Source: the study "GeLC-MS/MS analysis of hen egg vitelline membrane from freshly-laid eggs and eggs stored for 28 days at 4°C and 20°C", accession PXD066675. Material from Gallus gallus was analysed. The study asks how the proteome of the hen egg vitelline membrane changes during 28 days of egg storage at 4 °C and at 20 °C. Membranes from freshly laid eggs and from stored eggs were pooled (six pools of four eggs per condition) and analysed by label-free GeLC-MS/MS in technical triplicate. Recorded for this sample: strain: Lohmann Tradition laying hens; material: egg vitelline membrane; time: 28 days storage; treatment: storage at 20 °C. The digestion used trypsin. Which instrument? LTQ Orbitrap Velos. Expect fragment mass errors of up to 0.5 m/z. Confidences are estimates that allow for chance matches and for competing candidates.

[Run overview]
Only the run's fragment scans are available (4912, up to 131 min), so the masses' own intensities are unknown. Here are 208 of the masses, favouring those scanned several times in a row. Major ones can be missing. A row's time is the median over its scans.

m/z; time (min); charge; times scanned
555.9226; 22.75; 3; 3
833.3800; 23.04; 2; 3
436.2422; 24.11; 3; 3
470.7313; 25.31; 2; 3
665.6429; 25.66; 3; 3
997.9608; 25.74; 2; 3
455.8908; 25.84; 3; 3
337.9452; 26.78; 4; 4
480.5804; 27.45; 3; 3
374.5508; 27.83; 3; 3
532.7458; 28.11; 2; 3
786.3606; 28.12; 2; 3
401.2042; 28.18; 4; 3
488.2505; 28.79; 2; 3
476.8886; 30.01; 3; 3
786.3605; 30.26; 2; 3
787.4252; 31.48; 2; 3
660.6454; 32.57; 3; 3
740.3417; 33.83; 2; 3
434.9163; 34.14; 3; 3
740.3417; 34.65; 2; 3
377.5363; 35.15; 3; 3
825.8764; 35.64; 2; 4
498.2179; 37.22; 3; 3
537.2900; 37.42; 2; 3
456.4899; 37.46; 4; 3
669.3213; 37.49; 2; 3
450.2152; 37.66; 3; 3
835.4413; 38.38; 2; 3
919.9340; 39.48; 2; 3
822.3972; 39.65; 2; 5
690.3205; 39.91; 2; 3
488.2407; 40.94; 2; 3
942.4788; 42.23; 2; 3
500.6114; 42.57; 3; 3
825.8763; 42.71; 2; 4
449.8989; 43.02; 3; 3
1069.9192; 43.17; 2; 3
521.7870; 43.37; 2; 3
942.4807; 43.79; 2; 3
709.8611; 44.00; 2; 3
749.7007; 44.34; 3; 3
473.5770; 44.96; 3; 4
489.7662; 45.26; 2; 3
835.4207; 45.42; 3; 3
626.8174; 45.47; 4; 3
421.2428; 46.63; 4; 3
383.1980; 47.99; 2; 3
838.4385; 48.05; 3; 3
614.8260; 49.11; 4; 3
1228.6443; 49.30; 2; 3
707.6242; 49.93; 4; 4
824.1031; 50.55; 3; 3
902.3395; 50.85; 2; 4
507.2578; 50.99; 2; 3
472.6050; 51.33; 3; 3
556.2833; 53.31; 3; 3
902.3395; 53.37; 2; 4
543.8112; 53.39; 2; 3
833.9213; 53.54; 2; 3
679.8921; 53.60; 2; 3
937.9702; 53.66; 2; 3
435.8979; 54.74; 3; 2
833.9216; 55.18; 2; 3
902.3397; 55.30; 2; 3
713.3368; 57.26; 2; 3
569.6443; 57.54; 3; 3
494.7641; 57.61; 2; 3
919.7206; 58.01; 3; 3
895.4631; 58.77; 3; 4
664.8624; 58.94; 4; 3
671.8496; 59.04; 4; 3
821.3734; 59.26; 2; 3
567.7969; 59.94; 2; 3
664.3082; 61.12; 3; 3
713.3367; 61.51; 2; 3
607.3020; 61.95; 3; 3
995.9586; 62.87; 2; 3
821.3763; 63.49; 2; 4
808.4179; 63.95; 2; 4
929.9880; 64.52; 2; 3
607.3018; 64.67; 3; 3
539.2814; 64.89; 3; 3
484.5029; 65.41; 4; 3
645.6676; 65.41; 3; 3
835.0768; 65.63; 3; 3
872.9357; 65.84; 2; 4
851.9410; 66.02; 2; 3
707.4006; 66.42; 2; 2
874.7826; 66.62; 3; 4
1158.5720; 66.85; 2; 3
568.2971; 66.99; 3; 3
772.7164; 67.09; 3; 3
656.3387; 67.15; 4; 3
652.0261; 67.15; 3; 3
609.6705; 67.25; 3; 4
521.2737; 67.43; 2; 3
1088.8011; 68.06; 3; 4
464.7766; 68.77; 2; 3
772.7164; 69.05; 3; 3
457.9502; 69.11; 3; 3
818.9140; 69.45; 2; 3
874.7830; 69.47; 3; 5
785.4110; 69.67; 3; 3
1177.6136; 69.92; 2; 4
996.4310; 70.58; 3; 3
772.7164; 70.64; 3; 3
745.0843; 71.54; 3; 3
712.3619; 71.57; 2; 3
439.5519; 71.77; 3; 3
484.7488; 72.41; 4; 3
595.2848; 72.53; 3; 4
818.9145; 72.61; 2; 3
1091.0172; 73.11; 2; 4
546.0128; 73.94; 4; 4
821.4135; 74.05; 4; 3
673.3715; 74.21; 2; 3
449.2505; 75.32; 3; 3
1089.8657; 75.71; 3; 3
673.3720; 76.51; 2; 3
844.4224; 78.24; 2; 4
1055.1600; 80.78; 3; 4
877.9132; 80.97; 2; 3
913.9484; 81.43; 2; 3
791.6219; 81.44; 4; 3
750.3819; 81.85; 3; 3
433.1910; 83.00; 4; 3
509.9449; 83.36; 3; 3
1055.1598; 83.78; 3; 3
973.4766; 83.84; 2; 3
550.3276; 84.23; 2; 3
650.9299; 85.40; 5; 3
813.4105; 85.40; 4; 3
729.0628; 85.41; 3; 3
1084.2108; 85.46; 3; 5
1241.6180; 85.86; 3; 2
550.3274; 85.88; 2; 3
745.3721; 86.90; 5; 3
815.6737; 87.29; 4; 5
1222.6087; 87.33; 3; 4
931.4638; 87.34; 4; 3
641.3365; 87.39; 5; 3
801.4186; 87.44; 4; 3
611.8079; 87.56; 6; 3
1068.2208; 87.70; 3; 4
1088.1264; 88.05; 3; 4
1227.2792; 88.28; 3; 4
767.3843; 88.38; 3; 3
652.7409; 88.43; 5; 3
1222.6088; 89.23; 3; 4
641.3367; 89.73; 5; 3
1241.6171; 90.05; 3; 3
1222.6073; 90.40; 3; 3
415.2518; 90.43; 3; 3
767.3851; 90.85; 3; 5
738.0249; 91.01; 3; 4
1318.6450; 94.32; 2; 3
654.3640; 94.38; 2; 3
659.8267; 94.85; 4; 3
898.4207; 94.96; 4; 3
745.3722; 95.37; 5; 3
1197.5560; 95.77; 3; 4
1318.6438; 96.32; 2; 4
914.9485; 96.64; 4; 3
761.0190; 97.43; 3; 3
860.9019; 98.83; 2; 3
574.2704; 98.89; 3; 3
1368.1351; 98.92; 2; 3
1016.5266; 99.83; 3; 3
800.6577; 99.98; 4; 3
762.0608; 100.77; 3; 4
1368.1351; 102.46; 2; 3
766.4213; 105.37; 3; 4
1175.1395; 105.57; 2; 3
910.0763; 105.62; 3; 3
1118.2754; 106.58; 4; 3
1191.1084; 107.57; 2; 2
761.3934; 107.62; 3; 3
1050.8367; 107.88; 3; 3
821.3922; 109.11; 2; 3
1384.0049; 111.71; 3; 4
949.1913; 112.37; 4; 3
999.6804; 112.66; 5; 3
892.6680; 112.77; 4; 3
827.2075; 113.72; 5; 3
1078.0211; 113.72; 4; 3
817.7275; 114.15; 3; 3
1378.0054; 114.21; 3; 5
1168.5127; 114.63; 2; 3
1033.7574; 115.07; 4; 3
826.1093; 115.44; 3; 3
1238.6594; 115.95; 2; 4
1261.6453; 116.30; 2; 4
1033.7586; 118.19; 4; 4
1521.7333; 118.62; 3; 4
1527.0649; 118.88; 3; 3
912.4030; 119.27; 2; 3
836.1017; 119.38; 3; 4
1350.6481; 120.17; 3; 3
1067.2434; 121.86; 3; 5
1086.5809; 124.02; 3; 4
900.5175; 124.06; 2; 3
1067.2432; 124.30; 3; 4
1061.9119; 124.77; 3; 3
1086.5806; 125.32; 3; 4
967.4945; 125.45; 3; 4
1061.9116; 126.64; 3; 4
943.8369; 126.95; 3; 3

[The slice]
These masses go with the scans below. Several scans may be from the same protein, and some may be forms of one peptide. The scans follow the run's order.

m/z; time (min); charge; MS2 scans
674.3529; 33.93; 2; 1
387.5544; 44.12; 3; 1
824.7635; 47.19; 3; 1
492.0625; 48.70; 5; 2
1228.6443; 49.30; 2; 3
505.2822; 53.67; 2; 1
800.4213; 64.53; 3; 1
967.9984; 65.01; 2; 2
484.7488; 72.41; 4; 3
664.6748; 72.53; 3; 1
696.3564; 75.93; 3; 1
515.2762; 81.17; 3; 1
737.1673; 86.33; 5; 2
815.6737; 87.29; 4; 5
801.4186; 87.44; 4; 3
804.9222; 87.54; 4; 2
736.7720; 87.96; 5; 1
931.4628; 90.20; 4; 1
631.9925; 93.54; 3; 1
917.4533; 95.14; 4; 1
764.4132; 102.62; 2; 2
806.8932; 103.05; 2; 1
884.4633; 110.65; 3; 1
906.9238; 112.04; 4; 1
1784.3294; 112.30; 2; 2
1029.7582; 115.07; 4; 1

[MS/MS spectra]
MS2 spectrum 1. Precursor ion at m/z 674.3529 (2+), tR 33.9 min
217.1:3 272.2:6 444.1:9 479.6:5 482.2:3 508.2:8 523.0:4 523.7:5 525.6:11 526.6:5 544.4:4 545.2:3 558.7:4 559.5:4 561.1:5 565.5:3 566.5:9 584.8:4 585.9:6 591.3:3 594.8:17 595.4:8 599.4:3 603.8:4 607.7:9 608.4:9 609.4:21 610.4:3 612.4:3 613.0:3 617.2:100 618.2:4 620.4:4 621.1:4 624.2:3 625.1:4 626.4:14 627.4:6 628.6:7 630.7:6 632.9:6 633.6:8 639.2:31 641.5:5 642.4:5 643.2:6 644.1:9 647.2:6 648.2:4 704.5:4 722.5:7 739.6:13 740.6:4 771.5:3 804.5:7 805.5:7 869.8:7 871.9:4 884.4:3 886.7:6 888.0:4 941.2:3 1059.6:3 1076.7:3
Candidate: DTSSAFITPRPR
How sure: 99%
Annotated peaks:
m/z 217.1: b2
m/z 272.2: y2
m/z 444.1: y7^2
m/z 525.6: y4
m/z 526.6: y4 isotope
m/z 566.5: y10^2
m/z 591.3: b6-18
m/z 609.4: b6
m/z 610.4: b6 isotope
m/z 617.2: y11^2
m/z 626.4: y5
m/z 627.4: y5 isotope
m/z 704.5: b7-18
m/z 739.6: y6
m/z 740.6: y6 isotope
m/z 805.5: b8-18
m/z 886.7: y7
m/z 1059.6: b10-17
m/z 1076.7: b10

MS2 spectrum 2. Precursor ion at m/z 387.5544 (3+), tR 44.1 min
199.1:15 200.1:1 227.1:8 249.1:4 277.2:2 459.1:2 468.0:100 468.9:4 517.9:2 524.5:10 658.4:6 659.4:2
Candidate: LIYITC[Carbamidomethyl]HLK
How sure: 75%
Next best: LLYITC[Carbamidomethyl]HLK [25%]
The I/L forms fit the peaks equally well.
Annotated peaks for the first candidate:
m/z 199.1: a2 or y3^2
m/z 227.1: b2
m/z 468.0: y7^2
m/z 524.5: y8^2
m/z 658.4: y5
m/z 659.4: y5 isotope

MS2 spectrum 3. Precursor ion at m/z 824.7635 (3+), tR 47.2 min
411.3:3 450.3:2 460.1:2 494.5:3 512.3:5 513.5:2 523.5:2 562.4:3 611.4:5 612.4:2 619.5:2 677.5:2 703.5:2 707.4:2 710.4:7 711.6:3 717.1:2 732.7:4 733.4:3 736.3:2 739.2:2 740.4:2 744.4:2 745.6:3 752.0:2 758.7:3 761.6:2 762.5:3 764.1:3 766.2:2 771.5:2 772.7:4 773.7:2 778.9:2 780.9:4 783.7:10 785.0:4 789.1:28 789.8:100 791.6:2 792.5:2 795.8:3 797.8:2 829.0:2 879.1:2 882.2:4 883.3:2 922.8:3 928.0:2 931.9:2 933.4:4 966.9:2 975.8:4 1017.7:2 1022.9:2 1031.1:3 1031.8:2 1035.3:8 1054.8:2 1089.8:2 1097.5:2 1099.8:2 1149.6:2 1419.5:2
Candidate: no reliable match

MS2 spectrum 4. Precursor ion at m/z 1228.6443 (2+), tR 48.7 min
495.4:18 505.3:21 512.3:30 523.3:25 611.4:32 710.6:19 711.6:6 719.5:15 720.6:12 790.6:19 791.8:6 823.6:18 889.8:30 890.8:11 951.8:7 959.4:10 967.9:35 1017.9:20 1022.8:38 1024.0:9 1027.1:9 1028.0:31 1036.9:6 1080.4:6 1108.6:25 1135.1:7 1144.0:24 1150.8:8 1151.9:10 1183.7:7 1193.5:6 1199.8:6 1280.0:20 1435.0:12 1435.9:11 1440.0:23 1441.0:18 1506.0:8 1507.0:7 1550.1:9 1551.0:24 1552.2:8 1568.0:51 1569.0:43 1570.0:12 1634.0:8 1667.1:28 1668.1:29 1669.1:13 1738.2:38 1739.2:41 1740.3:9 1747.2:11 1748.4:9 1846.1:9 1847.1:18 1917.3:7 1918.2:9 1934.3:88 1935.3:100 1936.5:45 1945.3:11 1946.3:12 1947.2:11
Candidate: AVAGSHPVAVQC[Carbamidomethyl]QEAQLVVTVHR
How sure: 99%
Annotated peaks:
m/z 495.4: a6 or y4-17
m/z 505.3: b6-18
m/z 512.3: y4
m/z 523.3: b6
m/z 611.4: y5
m/z 710.6: y6
m/z 711.6: y6 isotope
m/z 719.5: b8
m/z 790.6: b9
m/z 791.8: b9 isotope
m/z 823.6: y7
m/z 889.8: b10
m/z 890.8: b10 isotope
m/z 951.8: y8
m/z 967.9: y17^2
m/z 1017.9: b11
m/z 1022.8: y9
m/z 1024.0: y9 isotope
m/z 1144.0: y21^2
m/z 1151.9: y10
m/z 1193.5: y22^2
m/z 1280.0: y11
m/z 1435.0: b14
m/z 1435.9: b14 isotope
m/z 1440.0: y12
m/z 1441.0: y12 isotope
m/z 1506.0: b15
m/z 1507.0: b15 isotope
m/z 1550.1: y13-18
m/z 1551.0: y13-17
m/z 1568.0: y13
m/z 1569.0: y13 isotope
m/z 1634.0: b16
m/z 1667.1: y14
m/z 1668.1: y14 isotope
m/z 1738.2: y15
m/z 1739.2: y15 isotope
m/z 1747.2: b17
m/z 1846.1: b18
m/z 1934.3: y17
m/z 1935.3: y17 isotope
m/z 1945.3: b19
m/z 1946.3: b19 isotope

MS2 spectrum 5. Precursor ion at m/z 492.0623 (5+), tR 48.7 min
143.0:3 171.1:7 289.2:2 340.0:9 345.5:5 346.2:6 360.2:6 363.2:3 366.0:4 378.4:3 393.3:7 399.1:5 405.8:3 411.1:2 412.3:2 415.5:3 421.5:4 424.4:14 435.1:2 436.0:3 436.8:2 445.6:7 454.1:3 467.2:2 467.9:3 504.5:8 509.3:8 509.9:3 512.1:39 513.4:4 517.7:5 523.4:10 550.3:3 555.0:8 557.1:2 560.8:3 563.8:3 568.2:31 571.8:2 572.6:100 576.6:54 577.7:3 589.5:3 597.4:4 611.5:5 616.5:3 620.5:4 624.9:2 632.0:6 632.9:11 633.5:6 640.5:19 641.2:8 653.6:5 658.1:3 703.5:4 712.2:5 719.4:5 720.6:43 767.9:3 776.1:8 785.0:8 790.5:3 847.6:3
Same neutral mass as scan 4, in a different charge state and at about the same time. Recurring here: scan 4's b8, b9, y4 and y5.
Candidate: AVAGSHPVAVQC[Carbamidomethyl]QEAQLVVTVHR
How sure: 99%
Annotated peaks:
m/z 171.1: b2
m/z 411.1: y3
m/z 509.3: b11^2
m/z 512.1: y4
m/z 523.4: b6 or y13^3
m/z 576.6: y10^2
m/z 611.5: y5
m/z 640.5: y11^2
m/z 719.4: b8
m/z 720.6: y12^2
m/z 790.5: b9

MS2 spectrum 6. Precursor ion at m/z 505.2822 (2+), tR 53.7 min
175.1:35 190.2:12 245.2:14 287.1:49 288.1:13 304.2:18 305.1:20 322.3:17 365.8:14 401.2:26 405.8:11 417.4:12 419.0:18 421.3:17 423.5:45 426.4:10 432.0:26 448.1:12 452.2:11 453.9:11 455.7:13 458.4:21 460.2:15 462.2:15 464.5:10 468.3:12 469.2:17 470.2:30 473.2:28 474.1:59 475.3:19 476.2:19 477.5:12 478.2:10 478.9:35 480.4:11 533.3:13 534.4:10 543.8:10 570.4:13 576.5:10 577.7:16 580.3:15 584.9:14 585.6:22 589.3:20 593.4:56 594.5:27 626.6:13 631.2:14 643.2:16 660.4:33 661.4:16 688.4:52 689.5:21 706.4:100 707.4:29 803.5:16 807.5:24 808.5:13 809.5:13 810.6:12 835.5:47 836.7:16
Candidate: FRID[Carbamidomethyl]VFR
How sure: 90%
Annotated peaks:
m/z 175.1: y1
m/z 287.1: b2-17
m/z 304.2: b2
m/z 322.3: y2
m/z 417.4: b3
m/z 421.3: y3
m/z 432.0: y6^2
m/z 589.3: b4
m/z 593.4: y4
m/z 594.5: y4 isotope
m/z 688.4: b5
m/z 689.5: b5 isotope
m/z 706.4: y5
m/z 707.4: y5 isotope
m/z 835.5: b6

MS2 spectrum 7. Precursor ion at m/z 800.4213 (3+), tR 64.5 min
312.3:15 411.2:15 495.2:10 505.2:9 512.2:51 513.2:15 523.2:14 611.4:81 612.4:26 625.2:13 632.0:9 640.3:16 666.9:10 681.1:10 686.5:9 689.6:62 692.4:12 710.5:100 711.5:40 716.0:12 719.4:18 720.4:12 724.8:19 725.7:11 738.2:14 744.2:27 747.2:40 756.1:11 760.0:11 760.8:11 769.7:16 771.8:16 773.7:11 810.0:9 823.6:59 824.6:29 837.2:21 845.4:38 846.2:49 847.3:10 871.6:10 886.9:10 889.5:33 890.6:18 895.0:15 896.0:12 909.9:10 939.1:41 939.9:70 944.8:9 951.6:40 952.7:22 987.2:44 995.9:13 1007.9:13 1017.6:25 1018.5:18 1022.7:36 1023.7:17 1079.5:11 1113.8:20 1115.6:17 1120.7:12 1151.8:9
Relative to scan 4, the neutral mass is about 57.03 Da lighter. The peaks in common include scan 4's b11, y4, y5, y6, y7, y8, y9 and y10. Shifted by that mass, divided by the ion's charge: scan 4's y17^2 to 939.1, y21^2 to 1115.6.
Candidate: AVAGSHPVAVQCQEAQLVVTVHR
How sure: 99%
Annotated peaks:
m/z 312.3: y2
m/z 411.2: y3
m/z 512.2: y4
m/z 513.2: y4 isotope
m/z 523.2: b6
m/z 611.4: y5
m/z 612.4: y5 isotope
m/z 689.6: b14^2
m/z 710.5: y6
m/z 711.5: y6 isotope
m/z 716.0: b15-18^2
m/z 719.4: b8
m/z 724.8: b15^2
m/z 756.1: y13^2
m/z 823.6: y7
m/z 824.6: y7 isotope
m/z 845.4: b17^2
m/z 871.6: b10-18
m/z 889.5: b10
m/z 895.0: b18^2
m/z 939.1: y17^2
m/z 944.8: b19^2
m/z 951.6: y8
m/z 952.7: y8 isotope
m/z 1017.6: b11
m/z 1018.5: b11 isotope
m/z 1022.7: y9
m/z 1023.7: y9 isotope
m/z 1079.5: y20^2
m/z 1115.6: y21^2
m/z 1120.7: b12
m/z 1151.8: y10

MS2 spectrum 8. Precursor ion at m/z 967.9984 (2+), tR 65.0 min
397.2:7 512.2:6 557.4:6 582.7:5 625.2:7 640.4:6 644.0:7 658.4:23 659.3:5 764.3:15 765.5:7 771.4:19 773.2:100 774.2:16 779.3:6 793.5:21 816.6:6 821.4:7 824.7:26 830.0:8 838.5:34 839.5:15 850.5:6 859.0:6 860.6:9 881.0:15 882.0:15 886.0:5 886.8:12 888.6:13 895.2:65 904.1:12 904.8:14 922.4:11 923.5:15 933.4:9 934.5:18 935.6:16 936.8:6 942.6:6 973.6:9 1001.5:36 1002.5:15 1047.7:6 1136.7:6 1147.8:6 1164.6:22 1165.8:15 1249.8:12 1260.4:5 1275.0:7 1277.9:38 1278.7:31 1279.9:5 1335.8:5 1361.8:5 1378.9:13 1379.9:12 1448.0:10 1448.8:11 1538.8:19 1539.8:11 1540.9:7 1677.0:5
Candidate: FAGDNRNLIYITC[Carbamidomethyl]HLK
How sure: 99%
Annotated peaks:
m/z 397.2: y3
m/z 557.4: y4
m/z 640.4: y5-18
m/z 658.4: y5
m/z 659.3: y5 isotope
m/z 771.4: y6
m/z 773.2: y12^2
m/z 821.4: y13-18^2
m/z 838.5: b14^2
m/z 859.0: y14^2
m/z 860.6: a8
m/z 888.6: b8
m/z 934.5: y7
m/z 973.6: a9
m/z 1001.5: b9
m/z 1002.5: b9 isotope
m/z 1047.7: y8
m/z 1136.7: a10
m/z 1147.8: b10-17
m/z 1164.6: b10
m/z 1277.9: b11
m/z 1278.7: b11 isotope
m/z 1361.8: b12-17
m/z 1378.9: b12
m/z 1379.9: b12 isotope
m/z 1538.8: b13
m/z 1539.8: b13 isotope

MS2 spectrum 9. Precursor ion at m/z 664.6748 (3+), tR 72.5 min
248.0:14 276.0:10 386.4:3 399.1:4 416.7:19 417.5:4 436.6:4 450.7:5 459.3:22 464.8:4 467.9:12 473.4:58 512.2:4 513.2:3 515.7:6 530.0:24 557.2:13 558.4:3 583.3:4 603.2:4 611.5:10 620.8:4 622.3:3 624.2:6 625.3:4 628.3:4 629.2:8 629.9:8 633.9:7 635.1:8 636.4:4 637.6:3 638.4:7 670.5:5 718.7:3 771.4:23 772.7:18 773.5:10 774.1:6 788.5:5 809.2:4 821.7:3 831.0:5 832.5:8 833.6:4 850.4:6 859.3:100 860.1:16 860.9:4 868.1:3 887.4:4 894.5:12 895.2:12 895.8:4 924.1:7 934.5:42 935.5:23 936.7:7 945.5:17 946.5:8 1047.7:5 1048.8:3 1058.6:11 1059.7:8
Against scan 8, the neutral mass is about 57.02 Da heavier. Recurring here: scan 8's y4, y6, y7, y8 and y14^2. Moved by the same mass: that scan's b8 to 945.5, b9 to 1058.6.
Candidate: [Carbamidomethyl]-FAGDNRNLIYITC[Carbamidomethyl]HLK
How sure: 70%
Next best: something else [30%]
Annotated peaks:
m/z 276.0: b2
m/z 416.7: b7^2
m/z 467.9: y7^2
m/z 473.4: b8^2
m/z 530.0: b9^2
m/z 557.2: y4
m/z 611.5: b10^2
m/z 771.4: y6
m/z 832.5: b7
m/z 833.6: b7 isotope
m/z 859.3: y14^2
m/z 894.5: y15^2
m/z 934.5: y7
m/z 935.5: y7 isotope
m/z 945.5: b8
m/z 946.5: b8 isotope
m/z 1047.7: y8
m/z 1048.8: y8 isotope
m/z 1058.6: b9
m/z 1059.7: b9 isotope

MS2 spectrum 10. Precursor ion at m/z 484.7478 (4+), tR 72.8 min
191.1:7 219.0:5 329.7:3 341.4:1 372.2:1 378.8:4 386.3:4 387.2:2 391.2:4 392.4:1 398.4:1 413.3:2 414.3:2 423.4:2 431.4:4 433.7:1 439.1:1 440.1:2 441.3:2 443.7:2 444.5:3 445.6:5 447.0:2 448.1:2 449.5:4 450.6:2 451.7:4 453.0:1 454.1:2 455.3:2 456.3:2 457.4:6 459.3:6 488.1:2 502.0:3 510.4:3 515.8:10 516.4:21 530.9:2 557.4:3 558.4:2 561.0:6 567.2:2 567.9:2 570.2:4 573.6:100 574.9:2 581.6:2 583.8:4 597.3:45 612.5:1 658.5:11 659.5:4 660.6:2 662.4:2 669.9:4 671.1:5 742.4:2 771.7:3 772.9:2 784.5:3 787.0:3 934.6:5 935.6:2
Candidate: FAGDDRNLIYITC[Carbamidomethyl]HLK
How sure: 85%
Next best: something else [15%]
Annotated peaks:
m/z 391.2: b4
m/z 502.0: b9^2
m/z 516.4: y12^3
m/z 557.4: y4
m/z 573.6: y14^3
m/z 597.3: y15^3
m/z 658.5: y5
m/z 659.5: y5 isotope
m/z 662.4: b6
m/z 771.7: y6
m/z 772.9: y6 isotope
m/z 934.6: y7
m/z 935.6: y7 isotope

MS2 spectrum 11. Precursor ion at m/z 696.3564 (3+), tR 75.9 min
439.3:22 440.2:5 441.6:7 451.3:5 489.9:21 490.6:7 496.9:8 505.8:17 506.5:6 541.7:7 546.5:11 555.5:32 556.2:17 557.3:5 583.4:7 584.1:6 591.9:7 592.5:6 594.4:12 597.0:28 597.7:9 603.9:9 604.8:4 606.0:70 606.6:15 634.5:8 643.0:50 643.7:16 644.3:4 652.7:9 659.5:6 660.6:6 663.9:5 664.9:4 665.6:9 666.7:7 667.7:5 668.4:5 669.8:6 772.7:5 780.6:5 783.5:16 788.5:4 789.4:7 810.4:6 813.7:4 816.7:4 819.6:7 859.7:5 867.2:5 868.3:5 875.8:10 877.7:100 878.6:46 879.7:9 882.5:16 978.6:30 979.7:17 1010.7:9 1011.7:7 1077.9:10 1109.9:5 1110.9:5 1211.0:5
Candidate: LHEC[Carbamidomethyl]GSVVQVTPDTLIYR
How sure: 99%
Annotated peaks:
m/z 439.3: y7^2
m/z 489.9: y8^2
m/z 505.8: b9^2
m/z 546.5: y4-18 or b10-18^2
m/z 555.5: b10^2
m/z 594.4: y10-18^2
m/z 597.0: b11-18^2
m/z 606.0: b11^2
m/z 665.6: y5
m/z 780.6: y6
m/z 783.5: b7
m/z 859.7: y7-18
m/z 875.8: b16^2
m/z 877.7: y7
m/z 878.6: y7 isotope
m/z 882.5: b8
m/z 978.6: y8
m/z 979.7: y8 isotope
m/z 1010.7: b9
m/z 1011.7: b9 isotope

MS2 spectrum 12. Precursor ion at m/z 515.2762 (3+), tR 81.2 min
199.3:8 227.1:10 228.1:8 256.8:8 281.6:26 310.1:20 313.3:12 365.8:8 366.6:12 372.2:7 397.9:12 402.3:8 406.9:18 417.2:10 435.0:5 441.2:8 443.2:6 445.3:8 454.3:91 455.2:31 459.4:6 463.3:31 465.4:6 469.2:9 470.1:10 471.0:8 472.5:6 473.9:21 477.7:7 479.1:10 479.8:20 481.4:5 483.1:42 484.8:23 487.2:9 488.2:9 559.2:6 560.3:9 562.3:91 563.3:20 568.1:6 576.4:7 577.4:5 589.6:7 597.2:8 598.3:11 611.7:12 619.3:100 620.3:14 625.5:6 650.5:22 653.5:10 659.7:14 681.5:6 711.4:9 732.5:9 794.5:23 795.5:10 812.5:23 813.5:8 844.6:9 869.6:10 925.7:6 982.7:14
Candidate: LINAADLTLGP[Oxidation]AAC[Carbamidomethyl]K
How sure: 70%
Next best: something else [30%]
Annotated peaks:
m/z 199.3: a2
m/z 227.1: b2
m/z 313.3: a3
m/z 366.6: y7^2
m/z 397.9: b8-18^2
m/z 406.9: b8^2
m/z 417.2: y8^2
m/z 454.3: b9-18^2
m/z 463.3: b9^2
m/z 473.9: y9^2
m/z 483.1: b10-18^2 or b5
m/z 562.3: y5
m/z 563.3: y5 isotope
m/z 598.3: b6
m/z 619.3: y6
m/z 620.3: y6 isotope
m/z 659.7: y13^2
m/z 711.4: b7
m/z 732.5: y7
m/z 812.5: b8
m/z 813.5: b8 isotope
m/z 925.7: b9
m/z 982.7: b10

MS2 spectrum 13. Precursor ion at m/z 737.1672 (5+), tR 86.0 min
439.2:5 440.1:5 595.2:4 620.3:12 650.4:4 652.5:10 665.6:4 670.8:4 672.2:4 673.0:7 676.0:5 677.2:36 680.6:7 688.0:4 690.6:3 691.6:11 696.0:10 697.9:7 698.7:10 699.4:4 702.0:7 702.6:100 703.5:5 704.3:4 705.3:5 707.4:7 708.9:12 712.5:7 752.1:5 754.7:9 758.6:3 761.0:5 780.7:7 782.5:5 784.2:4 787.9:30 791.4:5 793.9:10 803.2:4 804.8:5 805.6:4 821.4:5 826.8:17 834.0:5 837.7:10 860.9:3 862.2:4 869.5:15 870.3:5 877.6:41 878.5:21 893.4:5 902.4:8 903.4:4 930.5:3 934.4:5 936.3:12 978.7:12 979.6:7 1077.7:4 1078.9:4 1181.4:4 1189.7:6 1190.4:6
Candidate: H[Oxidation]SSLNAAHNTVTFAAGLHEC[Carbamidomethyl]GSVVQVTPDTLIYR
How sure: 15%
Next best: HSSLNAAH[Oxidation]NTVTFAAGLHEC[Carbamidomethyl]GSVVQVTPDTLIYR [15%]; HSSLNAAHNTVTFAAGLH[Oxidation]EC[Carbamidomethyl]GSVVQVTPDTLIYR [5%]; something else [65%]
The fragments leave the site open.
Annotated peaks for the first candidate:
m/z 698.7: b13^2
m/z 702.6: y12^2
m/z 826.8: b24^3
m/z 869.5: b25^3
m/z 877.6: y7
m/z 878.5: y7 isotope
m/z 978.7: y8 or y17-18^2
m/z 1077.7: y9
m/z 1189.7: b23^2

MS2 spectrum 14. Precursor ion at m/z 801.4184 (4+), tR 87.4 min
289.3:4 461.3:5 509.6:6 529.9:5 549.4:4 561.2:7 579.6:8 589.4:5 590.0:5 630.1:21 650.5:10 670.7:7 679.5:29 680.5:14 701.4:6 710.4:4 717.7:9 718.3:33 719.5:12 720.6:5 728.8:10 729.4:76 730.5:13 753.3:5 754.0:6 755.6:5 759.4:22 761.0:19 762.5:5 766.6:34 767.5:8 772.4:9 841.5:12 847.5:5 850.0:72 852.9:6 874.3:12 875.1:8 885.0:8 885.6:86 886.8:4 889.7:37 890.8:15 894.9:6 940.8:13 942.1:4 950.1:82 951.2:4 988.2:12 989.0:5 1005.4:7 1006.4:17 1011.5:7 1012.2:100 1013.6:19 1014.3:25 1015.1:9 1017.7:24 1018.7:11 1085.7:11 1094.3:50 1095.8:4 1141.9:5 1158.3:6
Candidate: AVAGSHPVAVQC[Carbamidomethyl]QEAQLVVTVHRDLFGTGR
How sure: 99%
Annotated peaks:
m/z 509.6: b11^2
m/z 529.9: y9^2
m/z 579.6: y10^2
m/z 589.4: b12^2
m/z 630.1: y11^2
m/z 650.5: y6
m/z 679.5: y12^2
m/z 772.4: b9-18 or y20^3
m/z 850.0: y15^2
m/z 874.3: b17^2
m/z 889.7: b10
m/z 890.8: b10 isotope
m/z 940.8: y17-18^2
m/z 988.2: y27^3
m/z 1013.6: y18^2
m/z 1017.7: b11
m/z 1018.7: b11 isotope
m/z 1141.9: b22^2

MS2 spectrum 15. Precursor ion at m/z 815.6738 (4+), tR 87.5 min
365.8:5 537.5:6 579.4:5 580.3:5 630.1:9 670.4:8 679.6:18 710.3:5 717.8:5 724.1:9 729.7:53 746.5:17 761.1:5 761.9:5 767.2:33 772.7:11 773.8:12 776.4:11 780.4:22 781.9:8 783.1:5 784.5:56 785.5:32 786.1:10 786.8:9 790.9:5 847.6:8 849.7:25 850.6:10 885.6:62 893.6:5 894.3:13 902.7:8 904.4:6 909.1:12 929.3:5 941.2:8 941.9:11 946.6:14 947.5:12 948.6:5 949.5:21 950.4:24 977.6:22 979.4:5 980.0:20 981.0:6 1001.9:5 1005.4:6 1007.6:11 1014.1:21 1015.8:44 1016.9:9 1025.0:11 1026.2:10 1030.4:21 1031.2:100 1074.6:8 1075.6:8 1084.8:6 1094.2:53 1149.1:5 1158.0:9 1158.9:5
Candidate: AVAGSH[Carbamidomethyl]PVAVQC[Carbamidomethyl]QEAQLVVTVHRDLFGTGR
How sure: 45%
Next best: [Carbamidomethyl]-AVAGSHPVAVQC[Carbamidomethyl]QEAQLVVTVHRDLFGTGR [20%]; something else [35%]
The fragments leave the site open.
Annotated peaks for the first candidate:
m/z 579.4: y10^2
m/z 580.3: b6
m/z 630.1: y11^2
m/z 679.6: y12^2
m/z 729.7: y19^3
m/z 746.5: b14^2
m/z 776.4: b8
m/z 781.9: b15^2
m/z 847.6: b9
m/z 849.7: y15^2
m/z 894.3: y24^3 or b17-17^2
m/z 904.4: y8-17
m/z 946.6: b10
m/z 949.5: y17^2
m/z 1074.6: b11

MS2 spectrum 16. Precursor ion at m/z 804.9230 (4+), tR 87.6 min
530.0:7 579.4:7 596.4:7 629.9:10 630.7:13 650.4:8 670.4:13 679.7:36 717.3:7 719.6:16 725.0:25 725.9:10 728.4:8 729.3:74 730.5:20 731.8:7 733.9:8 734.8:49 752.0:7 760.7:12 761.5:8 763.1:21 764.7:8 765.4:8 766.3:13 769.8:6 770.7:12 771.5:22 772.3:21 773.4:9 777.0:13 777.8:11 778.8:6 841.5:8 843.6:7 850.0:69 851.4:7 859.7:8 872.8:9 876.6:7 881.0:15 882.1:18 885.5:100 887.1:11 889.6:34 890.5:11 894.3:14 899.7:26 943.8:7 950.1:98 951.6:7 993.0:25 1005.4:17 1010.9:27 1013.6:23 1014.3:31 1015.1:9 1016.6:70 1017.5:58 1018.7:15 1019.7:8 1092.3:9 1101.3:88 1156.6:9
Relative to scan 14, this peptide measures about 14.02 Da heavier. Shared peaks include scan 14's b10, y6, y9^2, y10^2, y12^2 and y18^2. Moved by the same mass, divided by the ion's charge: scan 14's b12^2 to 596.4, b17^2 to 881.0.
Candidate: AVAGSHPVAVQC[Propionamide]QEAQLVVTVHRDLFGTGR
How sure: 90%
Annotated peaks:
m/z 530.0: y9^2
m/z 579.4: y10^2
m/z 596.4: b12^2
m/z 650.4: y6
m/z 679.7: y12^2
m/z 719.6: b8
m/z 725.0: b14^2
m/z 760.7: b15^2
m/z 765.4: y7
m/z 881.0: b17^2
m/z 889.6: b10
m/z 890.5: b10 isotope
m/z 1013.6: y18^2
m/z 1016.6: y28^3

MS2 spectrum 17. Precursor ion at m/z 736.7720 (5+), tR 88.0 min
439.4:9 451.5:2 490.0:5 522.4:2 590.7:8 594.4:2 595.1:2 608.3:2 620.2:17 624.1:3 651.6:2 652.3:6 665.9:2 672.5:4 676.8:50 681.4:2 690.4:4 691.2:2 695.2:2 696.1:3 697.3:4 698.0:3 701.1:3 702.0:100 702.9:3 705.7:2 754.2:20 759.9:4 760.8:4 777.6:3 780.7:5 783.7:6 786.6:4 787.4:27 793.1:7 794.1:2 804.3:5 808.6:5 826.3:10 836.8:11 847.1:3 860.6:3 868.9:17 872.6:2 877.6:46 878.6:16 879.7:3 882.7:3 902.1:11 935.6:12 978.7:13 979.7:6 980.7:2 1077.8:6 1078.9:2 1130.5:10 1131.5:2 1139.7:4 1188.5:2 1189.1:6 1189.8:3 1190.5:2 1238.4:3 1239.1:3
Candidate: HSSLNAAHNTVTFAAGLHEC[Propionamide]GSVVQVTPDTLIYR
How sure: 30%
Next best: something else [70%]
Annotated peaks:
m/z 439.4: y7^2
m/z 451.5: y3
m/z 522.4: b5-17
m/z 681.4: b7
m/z 847.1: b17^2
m/z 868.9: b25^3
m/z 877.6: y7
m/z 878.6: y7 isotope
m/z 935.6: b27^3
m/z 978.7: y8
m/z 979.7: y8 isotope
m/z 1077.8: y9
m/z 1078.9: y9 isotope
m/z 1130.5: b22-18^2
m/z 1238.4: b24^2

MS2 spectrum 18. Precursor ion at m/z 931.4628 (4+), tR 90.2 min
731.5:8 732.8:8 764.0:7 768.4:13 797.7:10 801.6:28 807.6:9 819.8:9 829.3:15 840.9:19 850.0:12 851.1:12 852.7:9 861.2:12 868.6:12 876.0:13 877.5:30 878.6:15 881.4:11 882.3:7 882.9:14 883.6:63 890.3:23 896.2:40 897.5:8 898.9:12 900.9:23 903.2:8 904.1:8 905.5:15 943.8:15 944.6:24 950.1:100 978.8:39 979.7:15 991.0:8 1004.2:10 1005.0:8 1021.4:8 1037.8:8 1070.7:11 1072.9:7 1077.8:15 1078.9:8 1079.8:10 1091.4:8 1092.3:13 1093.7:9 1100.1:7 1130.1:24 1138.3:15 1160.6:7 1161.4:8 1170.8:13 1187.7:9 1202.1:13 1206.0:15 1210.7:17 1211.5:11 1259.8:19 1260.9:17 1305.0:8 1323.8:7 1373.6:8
Candidate: no reliable match

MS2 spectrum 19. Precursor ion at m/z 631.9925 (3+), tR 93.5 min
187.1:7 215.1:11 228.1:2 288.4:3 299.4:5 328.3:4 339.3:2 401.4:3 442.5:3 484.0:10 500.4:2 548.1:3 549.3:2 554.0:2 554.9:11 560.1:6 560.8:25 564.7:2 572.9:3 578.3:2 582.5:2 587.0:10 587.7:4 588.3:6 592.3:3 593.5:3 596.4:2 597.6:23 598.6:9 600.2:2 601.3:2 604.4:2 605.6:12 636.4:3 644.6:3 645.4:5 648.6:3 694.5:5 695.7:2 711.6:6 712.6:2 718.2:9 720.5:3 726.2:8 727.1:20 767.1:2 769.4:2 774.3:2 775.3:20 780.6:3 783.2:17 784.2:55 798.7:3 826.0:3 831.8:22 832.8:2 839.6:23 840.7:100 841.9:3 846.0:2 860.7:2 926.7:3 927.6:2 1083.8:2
Candidate: not identified

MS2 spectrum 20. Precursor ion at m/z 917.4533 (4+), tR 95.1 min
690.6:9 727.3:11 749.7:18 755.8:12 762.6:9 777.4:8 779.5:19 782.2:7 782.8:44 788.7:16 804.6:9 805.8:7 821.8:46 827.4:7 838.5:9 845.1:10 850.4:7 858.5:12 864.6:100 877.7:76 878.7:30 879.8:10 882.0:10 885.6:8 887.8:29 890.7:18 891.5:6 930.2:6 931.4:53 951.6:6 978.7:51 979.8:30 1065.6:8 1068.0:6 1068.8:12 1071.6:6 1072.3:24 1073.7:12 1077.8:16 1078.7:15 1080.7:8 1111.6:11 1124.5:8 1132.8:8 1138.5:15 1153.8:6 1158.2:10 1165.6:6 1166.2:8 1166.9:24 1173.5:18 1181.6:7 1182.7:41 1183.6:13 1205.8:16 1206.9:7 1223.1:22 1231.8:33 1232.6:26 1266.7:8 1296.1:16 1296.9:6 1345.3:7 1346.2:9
Candidate: HSSLNAAHN[Deamidated]TVTFAAGLHEC[Carbamidomethyl]GSVVQVTPDTLIYR
How sure: 30%
Next best: HSSLN[Deamidated]AAHNTVTFAAGLHEC[Carbamidomethyl]GSVVQVTPDTLIYR [25%]; something else [45%]
The fragments leave the site open.
Annotated peaks for the first candidate:
m/z 727.3: b14^2
m/z 755.8: b22^3
m/z 762.6: b15^2 or y6-18
m/z 821.8: b24^3
m/z 877.7: y7
m/z 878.7: y7 isotope
m/z 978.7: y8
m/z 979.8: y8 isotope
m/z 1077.8: y9
m/z 1132.8: b22^2
m/z 1205.8: y10
m/z 1206.9: y10 isotope
m/z 1231.8: b24^2
m/z 1296.1: b25^2
m/z 1345.3: b26^2

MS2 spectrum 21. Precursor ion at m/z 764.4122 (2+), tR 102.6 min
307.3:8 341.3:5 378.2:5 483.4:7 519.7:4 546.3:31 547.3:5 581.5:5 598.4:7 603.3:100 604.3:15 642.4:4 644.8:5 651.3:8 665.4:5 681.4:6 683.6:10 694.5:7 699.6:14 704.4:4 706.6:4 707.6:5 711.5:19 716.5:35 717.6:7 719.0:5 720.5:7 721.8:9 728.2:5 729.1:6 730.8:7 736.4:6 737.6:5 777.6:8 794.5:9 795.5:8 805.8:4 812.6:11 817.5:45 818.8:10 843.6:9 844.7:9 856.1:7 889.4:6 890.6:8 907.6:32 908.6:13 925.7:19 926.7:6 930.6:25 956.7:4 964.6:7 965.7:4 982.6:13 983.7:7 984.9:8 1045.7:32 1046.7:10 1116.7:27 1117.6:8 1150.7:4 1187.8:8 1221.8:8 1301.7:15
Candidate: LINAADLTLGPAAC[Carbamidomethyl]K
How sure: 99%
Annotated peaks:
m/z 307.3: y2
m/z 341.3: b3
m/z 378.2: y3
m/z 483.4: b5
m/z 546.3: y5
m/z 547.3: y5 isotope
m/z 581.5: b6-17
m/z 598.4: b6
m/z 603.3: y6
m/z 604.3: y6 isotope
m/z 694.5: b7-17
m/z 711.5: b7
m/z 716.5: y7
m/z 717.6: y7 isotope
m/z 794.5: b8-18
m/z 812.6: b8
m/z 817.5: y8
m/z 907.6: b9-18
m/z 925.7: b9
m/z 926.7: b9 isotope
m/z 930.6: y9
m/z 964.6: b10-18
m/z 982.6: b10
m/z 983.7: b10 isotope
m/z 1045.7: y10
m/z 1046.7: y10 isotope
m/z 1116.7: y11
m/z 1117.6: y11 isotope
m/z 1150.7: b12
m/z 1187.8: y12
m/z 1221.8: b13
m/z 1301.7: y13

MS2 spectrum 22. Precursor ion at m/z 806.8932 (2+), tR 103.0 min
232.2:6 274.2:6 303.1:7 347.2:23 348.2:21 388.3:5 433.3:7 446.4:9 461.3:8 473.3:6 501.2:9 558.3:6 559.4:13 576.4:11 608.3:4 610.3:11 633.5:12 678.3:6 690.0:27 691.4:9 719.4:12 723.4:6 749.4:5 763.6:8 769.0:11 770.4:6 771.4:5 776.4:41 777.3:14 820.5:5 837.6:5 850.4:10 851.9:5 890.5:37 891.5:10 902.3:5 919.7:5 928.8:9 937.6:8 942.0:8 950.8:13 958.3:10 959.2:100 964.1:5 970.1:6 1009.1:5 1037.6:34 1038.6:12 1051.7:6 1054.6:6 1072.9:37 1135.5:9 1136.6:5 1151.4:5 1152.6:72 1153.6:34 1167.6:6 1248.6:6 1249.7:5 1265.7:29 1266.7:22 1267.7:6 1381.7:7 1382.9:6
Candidate: YAIIDFNGC[Carbamidomethyl]LVDGR
How sure: 99%
Annotated peaks:
m/z 232.2: y2
m/z 347.2: y3
m/z 433.3: a4
m/z 446.4: y4
m/z 461.3: b4
m/z 558.3: b5-18
m/z 559.4: y5
m/z 576.4: b5
m/z 633.5: y11^2
m/z 690.0: y12^2
m/z 719.4: y6
m/z 723.4: b6
m/z 776.4: y7
m/z 777.3: y7 isotope
m/z 820.5: b7-17
m/z 837.6: b7
m/z 890.5: y8
m/z 891.5: y8 isotope
m/z 1037.6: y9
m/z 1038.6: y9 isotope
m/z 1054.6: b9
m/z 1135.5: y10-17
m/z 1136.6: y10-17 isotope
m/z 1152.6: y10
m/z 1153.6: y10 isotope
m/z 1167.6: b10
m/z 1265.7: y11
m/z 1266.7: b11
m/z 1267.7: b11 isotope
m/z 1381.7: b12

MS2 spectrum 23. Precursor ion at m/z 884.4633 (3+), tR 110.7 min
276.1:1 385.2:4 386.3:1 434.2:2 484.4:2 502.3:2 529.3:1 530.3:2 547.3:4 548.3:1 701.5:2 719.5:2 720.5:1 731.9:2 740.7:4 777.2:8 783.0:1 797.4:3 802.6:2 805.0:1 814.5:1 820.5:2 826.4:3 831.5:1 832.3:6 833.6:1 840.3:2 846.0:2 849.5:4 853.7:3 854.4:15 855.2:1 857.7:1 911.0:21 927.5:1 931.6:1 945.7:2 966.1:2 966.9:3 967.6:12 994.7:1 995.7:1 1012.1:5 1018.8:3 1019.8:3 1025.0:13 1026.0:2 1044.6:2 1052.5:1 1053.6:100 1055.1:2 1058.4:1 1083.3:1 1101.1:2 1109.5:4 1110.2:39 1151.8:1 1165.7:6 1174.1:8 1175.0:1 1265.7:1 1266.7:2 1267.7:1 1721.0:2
Candidate: TGFQLGDILNIQAEVSTENHVPLR
How sure: 99%
Annotated peaks:
m/z 385.2: y3
m/z 386.3: y3 isotope
m/z 434.2: b4
m/z 484.4: y4
m/z 547.3: b5
m/z 548.3: b5 isotope
m/z 740.7: y13^2
m/z 777.2: y21-18^3 or y21-17^3
m/z 797.4: y14^2
m/z 832.3: b8
m/z 854.4: y15^2
m/z 966.9: y17^2
m/z 1025.0: y18^2
m/z 1109.5: y20^2
m/z 1266.7: y23-18^2

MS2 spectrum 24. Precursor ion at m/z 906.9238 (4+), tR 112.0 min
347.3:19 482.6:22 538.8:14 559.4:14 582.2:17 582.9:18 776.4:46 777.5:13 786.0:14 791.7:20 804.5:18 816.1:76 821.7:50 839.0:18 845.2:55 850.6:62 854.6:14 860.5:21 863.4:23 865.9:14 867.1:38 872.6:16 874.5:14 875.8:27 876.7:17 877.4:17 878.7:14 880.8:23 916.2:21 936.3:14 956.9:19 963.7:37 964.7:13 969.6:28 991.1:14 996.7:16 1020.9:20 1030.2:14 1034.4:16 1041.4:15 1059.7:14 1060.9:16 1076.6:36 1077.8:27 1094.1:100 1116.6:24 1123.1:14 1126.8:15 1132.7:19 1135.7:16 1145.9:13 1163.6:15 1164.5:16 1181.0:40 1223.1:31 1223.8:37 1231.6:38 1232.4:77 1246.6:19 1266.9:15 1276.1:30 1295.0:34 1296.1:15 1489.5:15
Candidate: LFVDSC[Carbamidomethyl]VAALSPD[Carbamidomethyl]GDSSPHYAIIDFNGC[Carbamidomethyl]LVDGR
How sure: 10%
Next best: LFVDSC[Carbamidomethyl]VAALSPDGD[Carbamidomethyl]SSPHYAIIDFNGC[Carbamidomethyl]LVDGR [10%]; LFVDSC[Carbamidomethyl]VAALSPDGDSSPH[Carbamidomethyl]YAIIDFNGC[Carbamidomethyl]LVDGR [10%]; something else [70%]
The fragments leave the site open.
Annotated peaks for the first candidate:
m/z 347.3: y3
m/z 559.4: y5
m/z 776.4: y7
m/z 777.5: y7 isotope
m/z 821.7: y22^3 or b7
m/z 850.6: y23^3
m/z 874.5: b8-18
m/z 875.8: y15^2
m/z 963.7: b9
m/z 964.7: b9 isotope
m/z 1076.6: b10
m/z 1135.7: a11 or y10-17
m/z 1163.6: b11
m/z 1181.0: b22^2
m/z 1231.6: y22^2
m/z 1295.0: b24^2

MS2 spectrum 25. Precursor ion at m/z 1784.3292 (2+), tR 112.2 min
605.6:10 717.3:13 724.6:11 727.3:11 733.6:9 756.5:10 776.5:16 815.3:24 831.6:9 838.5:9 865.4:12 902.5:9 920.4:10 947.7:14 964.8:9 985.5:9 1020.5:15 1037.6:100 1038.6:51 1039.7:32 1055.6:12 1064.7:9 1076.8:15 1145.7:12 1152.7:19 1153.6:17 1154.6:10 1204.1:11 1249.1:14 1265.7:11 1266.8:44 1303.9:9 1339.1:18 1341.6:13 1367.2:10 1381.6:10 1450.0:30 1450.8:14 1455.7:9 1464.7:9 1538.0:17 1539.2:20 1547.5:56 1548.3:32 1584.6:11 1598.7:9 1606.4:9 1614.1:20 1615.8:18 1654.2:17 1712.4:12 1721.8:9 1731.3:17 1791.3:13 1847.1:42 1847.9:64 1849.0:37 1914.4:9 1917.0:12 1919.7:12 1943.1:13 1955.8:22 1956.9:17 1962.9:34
Relative to scan 22, this peptide measures about 1954.87 Da heavier. Shared peaks include that scan's y7, y9, y10 and y11.
Candidate: LFVDSC[Carbamidomethyl]VAALSPDGDSSPHYAIIDFNGC[Carbamidomethyl]LVDGR
How sure: 90%
Annotated peaks:
m/z 776.5: y7
m/z 1037.6: y9
m/z 1038.6: y9 isotope
m/z 1076.8: b10
m/z 1145.7: b11-18
m/z 1152.7: y10
m/z 1153.6: y10 isotope
m/z 1265.7: y11
m/z 1339.1: y25^2
m/z 1450.0: y13
m/z 1450.8: y13 isotope
m/z 1547.5: y29^2
m/z 1721.8: b17
m/z 1847.1: y16
m/z 1917.0: y17-17

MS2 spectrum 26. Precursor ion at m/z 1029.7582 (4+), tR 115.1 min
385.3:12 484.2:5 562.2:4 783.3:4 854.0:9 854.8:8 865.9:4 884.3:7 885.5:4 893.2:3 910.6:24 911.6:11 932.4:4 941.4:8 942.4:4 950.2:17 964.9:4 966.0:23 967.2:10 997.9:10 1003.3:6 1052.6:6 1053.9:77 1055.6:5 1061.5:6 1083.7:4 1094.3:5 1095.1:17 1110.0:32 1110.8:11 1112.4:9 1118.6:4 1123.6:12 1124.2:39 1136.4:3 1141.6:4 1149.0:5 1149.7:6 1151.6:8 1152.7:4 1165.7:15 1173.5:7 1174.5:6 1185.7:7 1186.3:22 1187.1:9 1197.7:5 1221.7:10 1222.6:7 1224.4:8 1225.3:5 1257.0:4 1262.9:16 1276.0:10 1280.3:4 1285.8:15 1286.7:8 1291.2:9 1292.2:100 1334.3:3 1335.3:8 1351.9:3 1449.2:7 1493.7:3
Candidate: LMSDDWSTERPFTGFQLGDILNIQAEVSTENHVPLR
How sure: 99%
Annotated peaks:
m/z 385.3: y3
m/z 562.2: b5
m/z 854.0: y15^2
m/z 910.6: y16^2
m/z 950.2: b16^2
m/z 966.0: y26^3 or y8
m/z 1052.6: y9
m/z 1110.0: y20^2
m/z 1151.6: y10
m/z 1152.7: y10 isotope
m/z 1221.7: b10
m/z 1222.6: b10 isotope
m/z 1224.4: y32^3
m/z 1276.0: y23^2
m/z 1351.9: y12

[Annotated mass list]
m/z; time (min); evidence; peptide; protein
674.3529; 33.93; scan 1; DTSSAFITPRPR; ZP3
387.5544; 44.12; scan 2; LIYITC[Carbamidomethyl]HLK (I or L uncertain); ZP3
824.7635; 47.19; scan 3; no label; -
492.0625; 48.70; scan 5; AVAGSHPVAVQC[Carbamidomethyl]QEAQLVVTVHR; ZP3
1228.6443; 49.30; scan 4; AVAGSHPVAVQC[Carbamidomethyl]QEAQLVVTVHR; ZP3
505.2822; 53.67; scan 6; FRID[Carbamidomethyl]VFR; ZP3
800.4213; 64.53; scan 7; AVAGSHPVAVQCQEAQLVVTVHR; ZP3
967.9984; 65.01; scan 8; FAGDNRNLIYITC[Carbamidomethyl]HLK; ZP3
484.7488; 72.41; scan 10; FAGDDRNLIYITC[Carbamidomethyl]HLK; ZP3 (or a close relative)
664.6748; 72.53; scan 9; [Carbamidomethyl]-FAGDNRNLIYITC[Carbamidomethyl]HLK (uncertain); ZP3, if the peptide is right
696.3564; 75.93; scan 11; LHEC[Carbamidomethyl]GSVVQVTPDTLIYR; ZP3
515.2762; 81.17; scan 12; LINAADLTLGP[Oxidation]AAC[Carbamidomethyl]K (uncertain); ZP3, if the peptide is right
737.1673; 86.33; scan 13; H[Oxidation]SSLNAAHNTVTFAAGLHEC[Carbamidomethyl]GSVVQVTPDTLIYR (only a guess); ZP3, if the peptide is right
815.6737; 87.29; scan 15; AVAGSH[Carbamidomethyl]PVAVQC[Carbamidomethyl]QEAQLVVTVHRDLFGTGR (only a guess); ZP3, if the peptide is right
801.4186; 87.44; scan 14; AVAGSHPVAVQC[Carbamidomethyl]QEAQLVVTVHRDLFGTGR; ZP3
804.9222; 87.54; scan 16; AVAGSHPVAVQC[Propionamide]QEAQLVVTVHRDLFGTGR; ZP3
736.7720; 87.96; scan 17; HSSLNAAHNTVTFAAGLHEC[Propionamide]GSVVQVTPDTLIYR (only a guess); ZP3, if the peptide is right
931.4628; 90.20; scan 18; no label; -
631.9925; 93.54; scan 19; no label; -
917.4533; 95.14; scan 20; HSSLNAAHN[Deamidated]TVTFAAGLHEC[Carbamidomethyl]GSVVQVTPDTLIYR (only a guess); ZP3, if the peptide is right
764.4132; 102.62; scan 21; LINAADLTLGPAAC[Carbamidomethyl]K; ZP3
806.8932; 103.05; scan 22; YAIIDFNGC[Carbamidomethyl]LVDGR; ZP3
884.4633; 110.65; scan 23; TGFQLGDILNIQAEVSTENHVPLR; ZP3
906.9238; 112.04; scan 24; LFVDSC[Carbamidomethyl]VAALSPD[Carbamidomethyl]GDSSPHYAIIDFNGC[Carbamidomethyl]LVDGR (only a guess); ZP3, if the peptide is right
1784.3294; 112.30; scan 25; LFVDSC[Carbamidomethyl]VAALSPDGDSSPHYAIIDFNGC[Carbamidomethyl]LVDGR; ZP3
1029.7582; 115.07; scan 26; LMSDDWSTERPFTGFQLGDILNIQAEVSTENHVPLR; ZP3

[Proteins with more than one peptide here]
- Scans 1, 2, 4, 5, 6, 7, 8, 10, 11, 14, 16, 21, 22, 23, 25 and 26: 13 peptides of Zona pellucida sperm-binding protein 3 (ZP3, P79762). These scans cover residues 47-91, 108-125, 188-256, 259-270 and 276-298 of its 437 residues. 1 of the peptides could also come from a close relative. Scans 9, 12, 13, 15, 17, 20 and 24 may belong here too.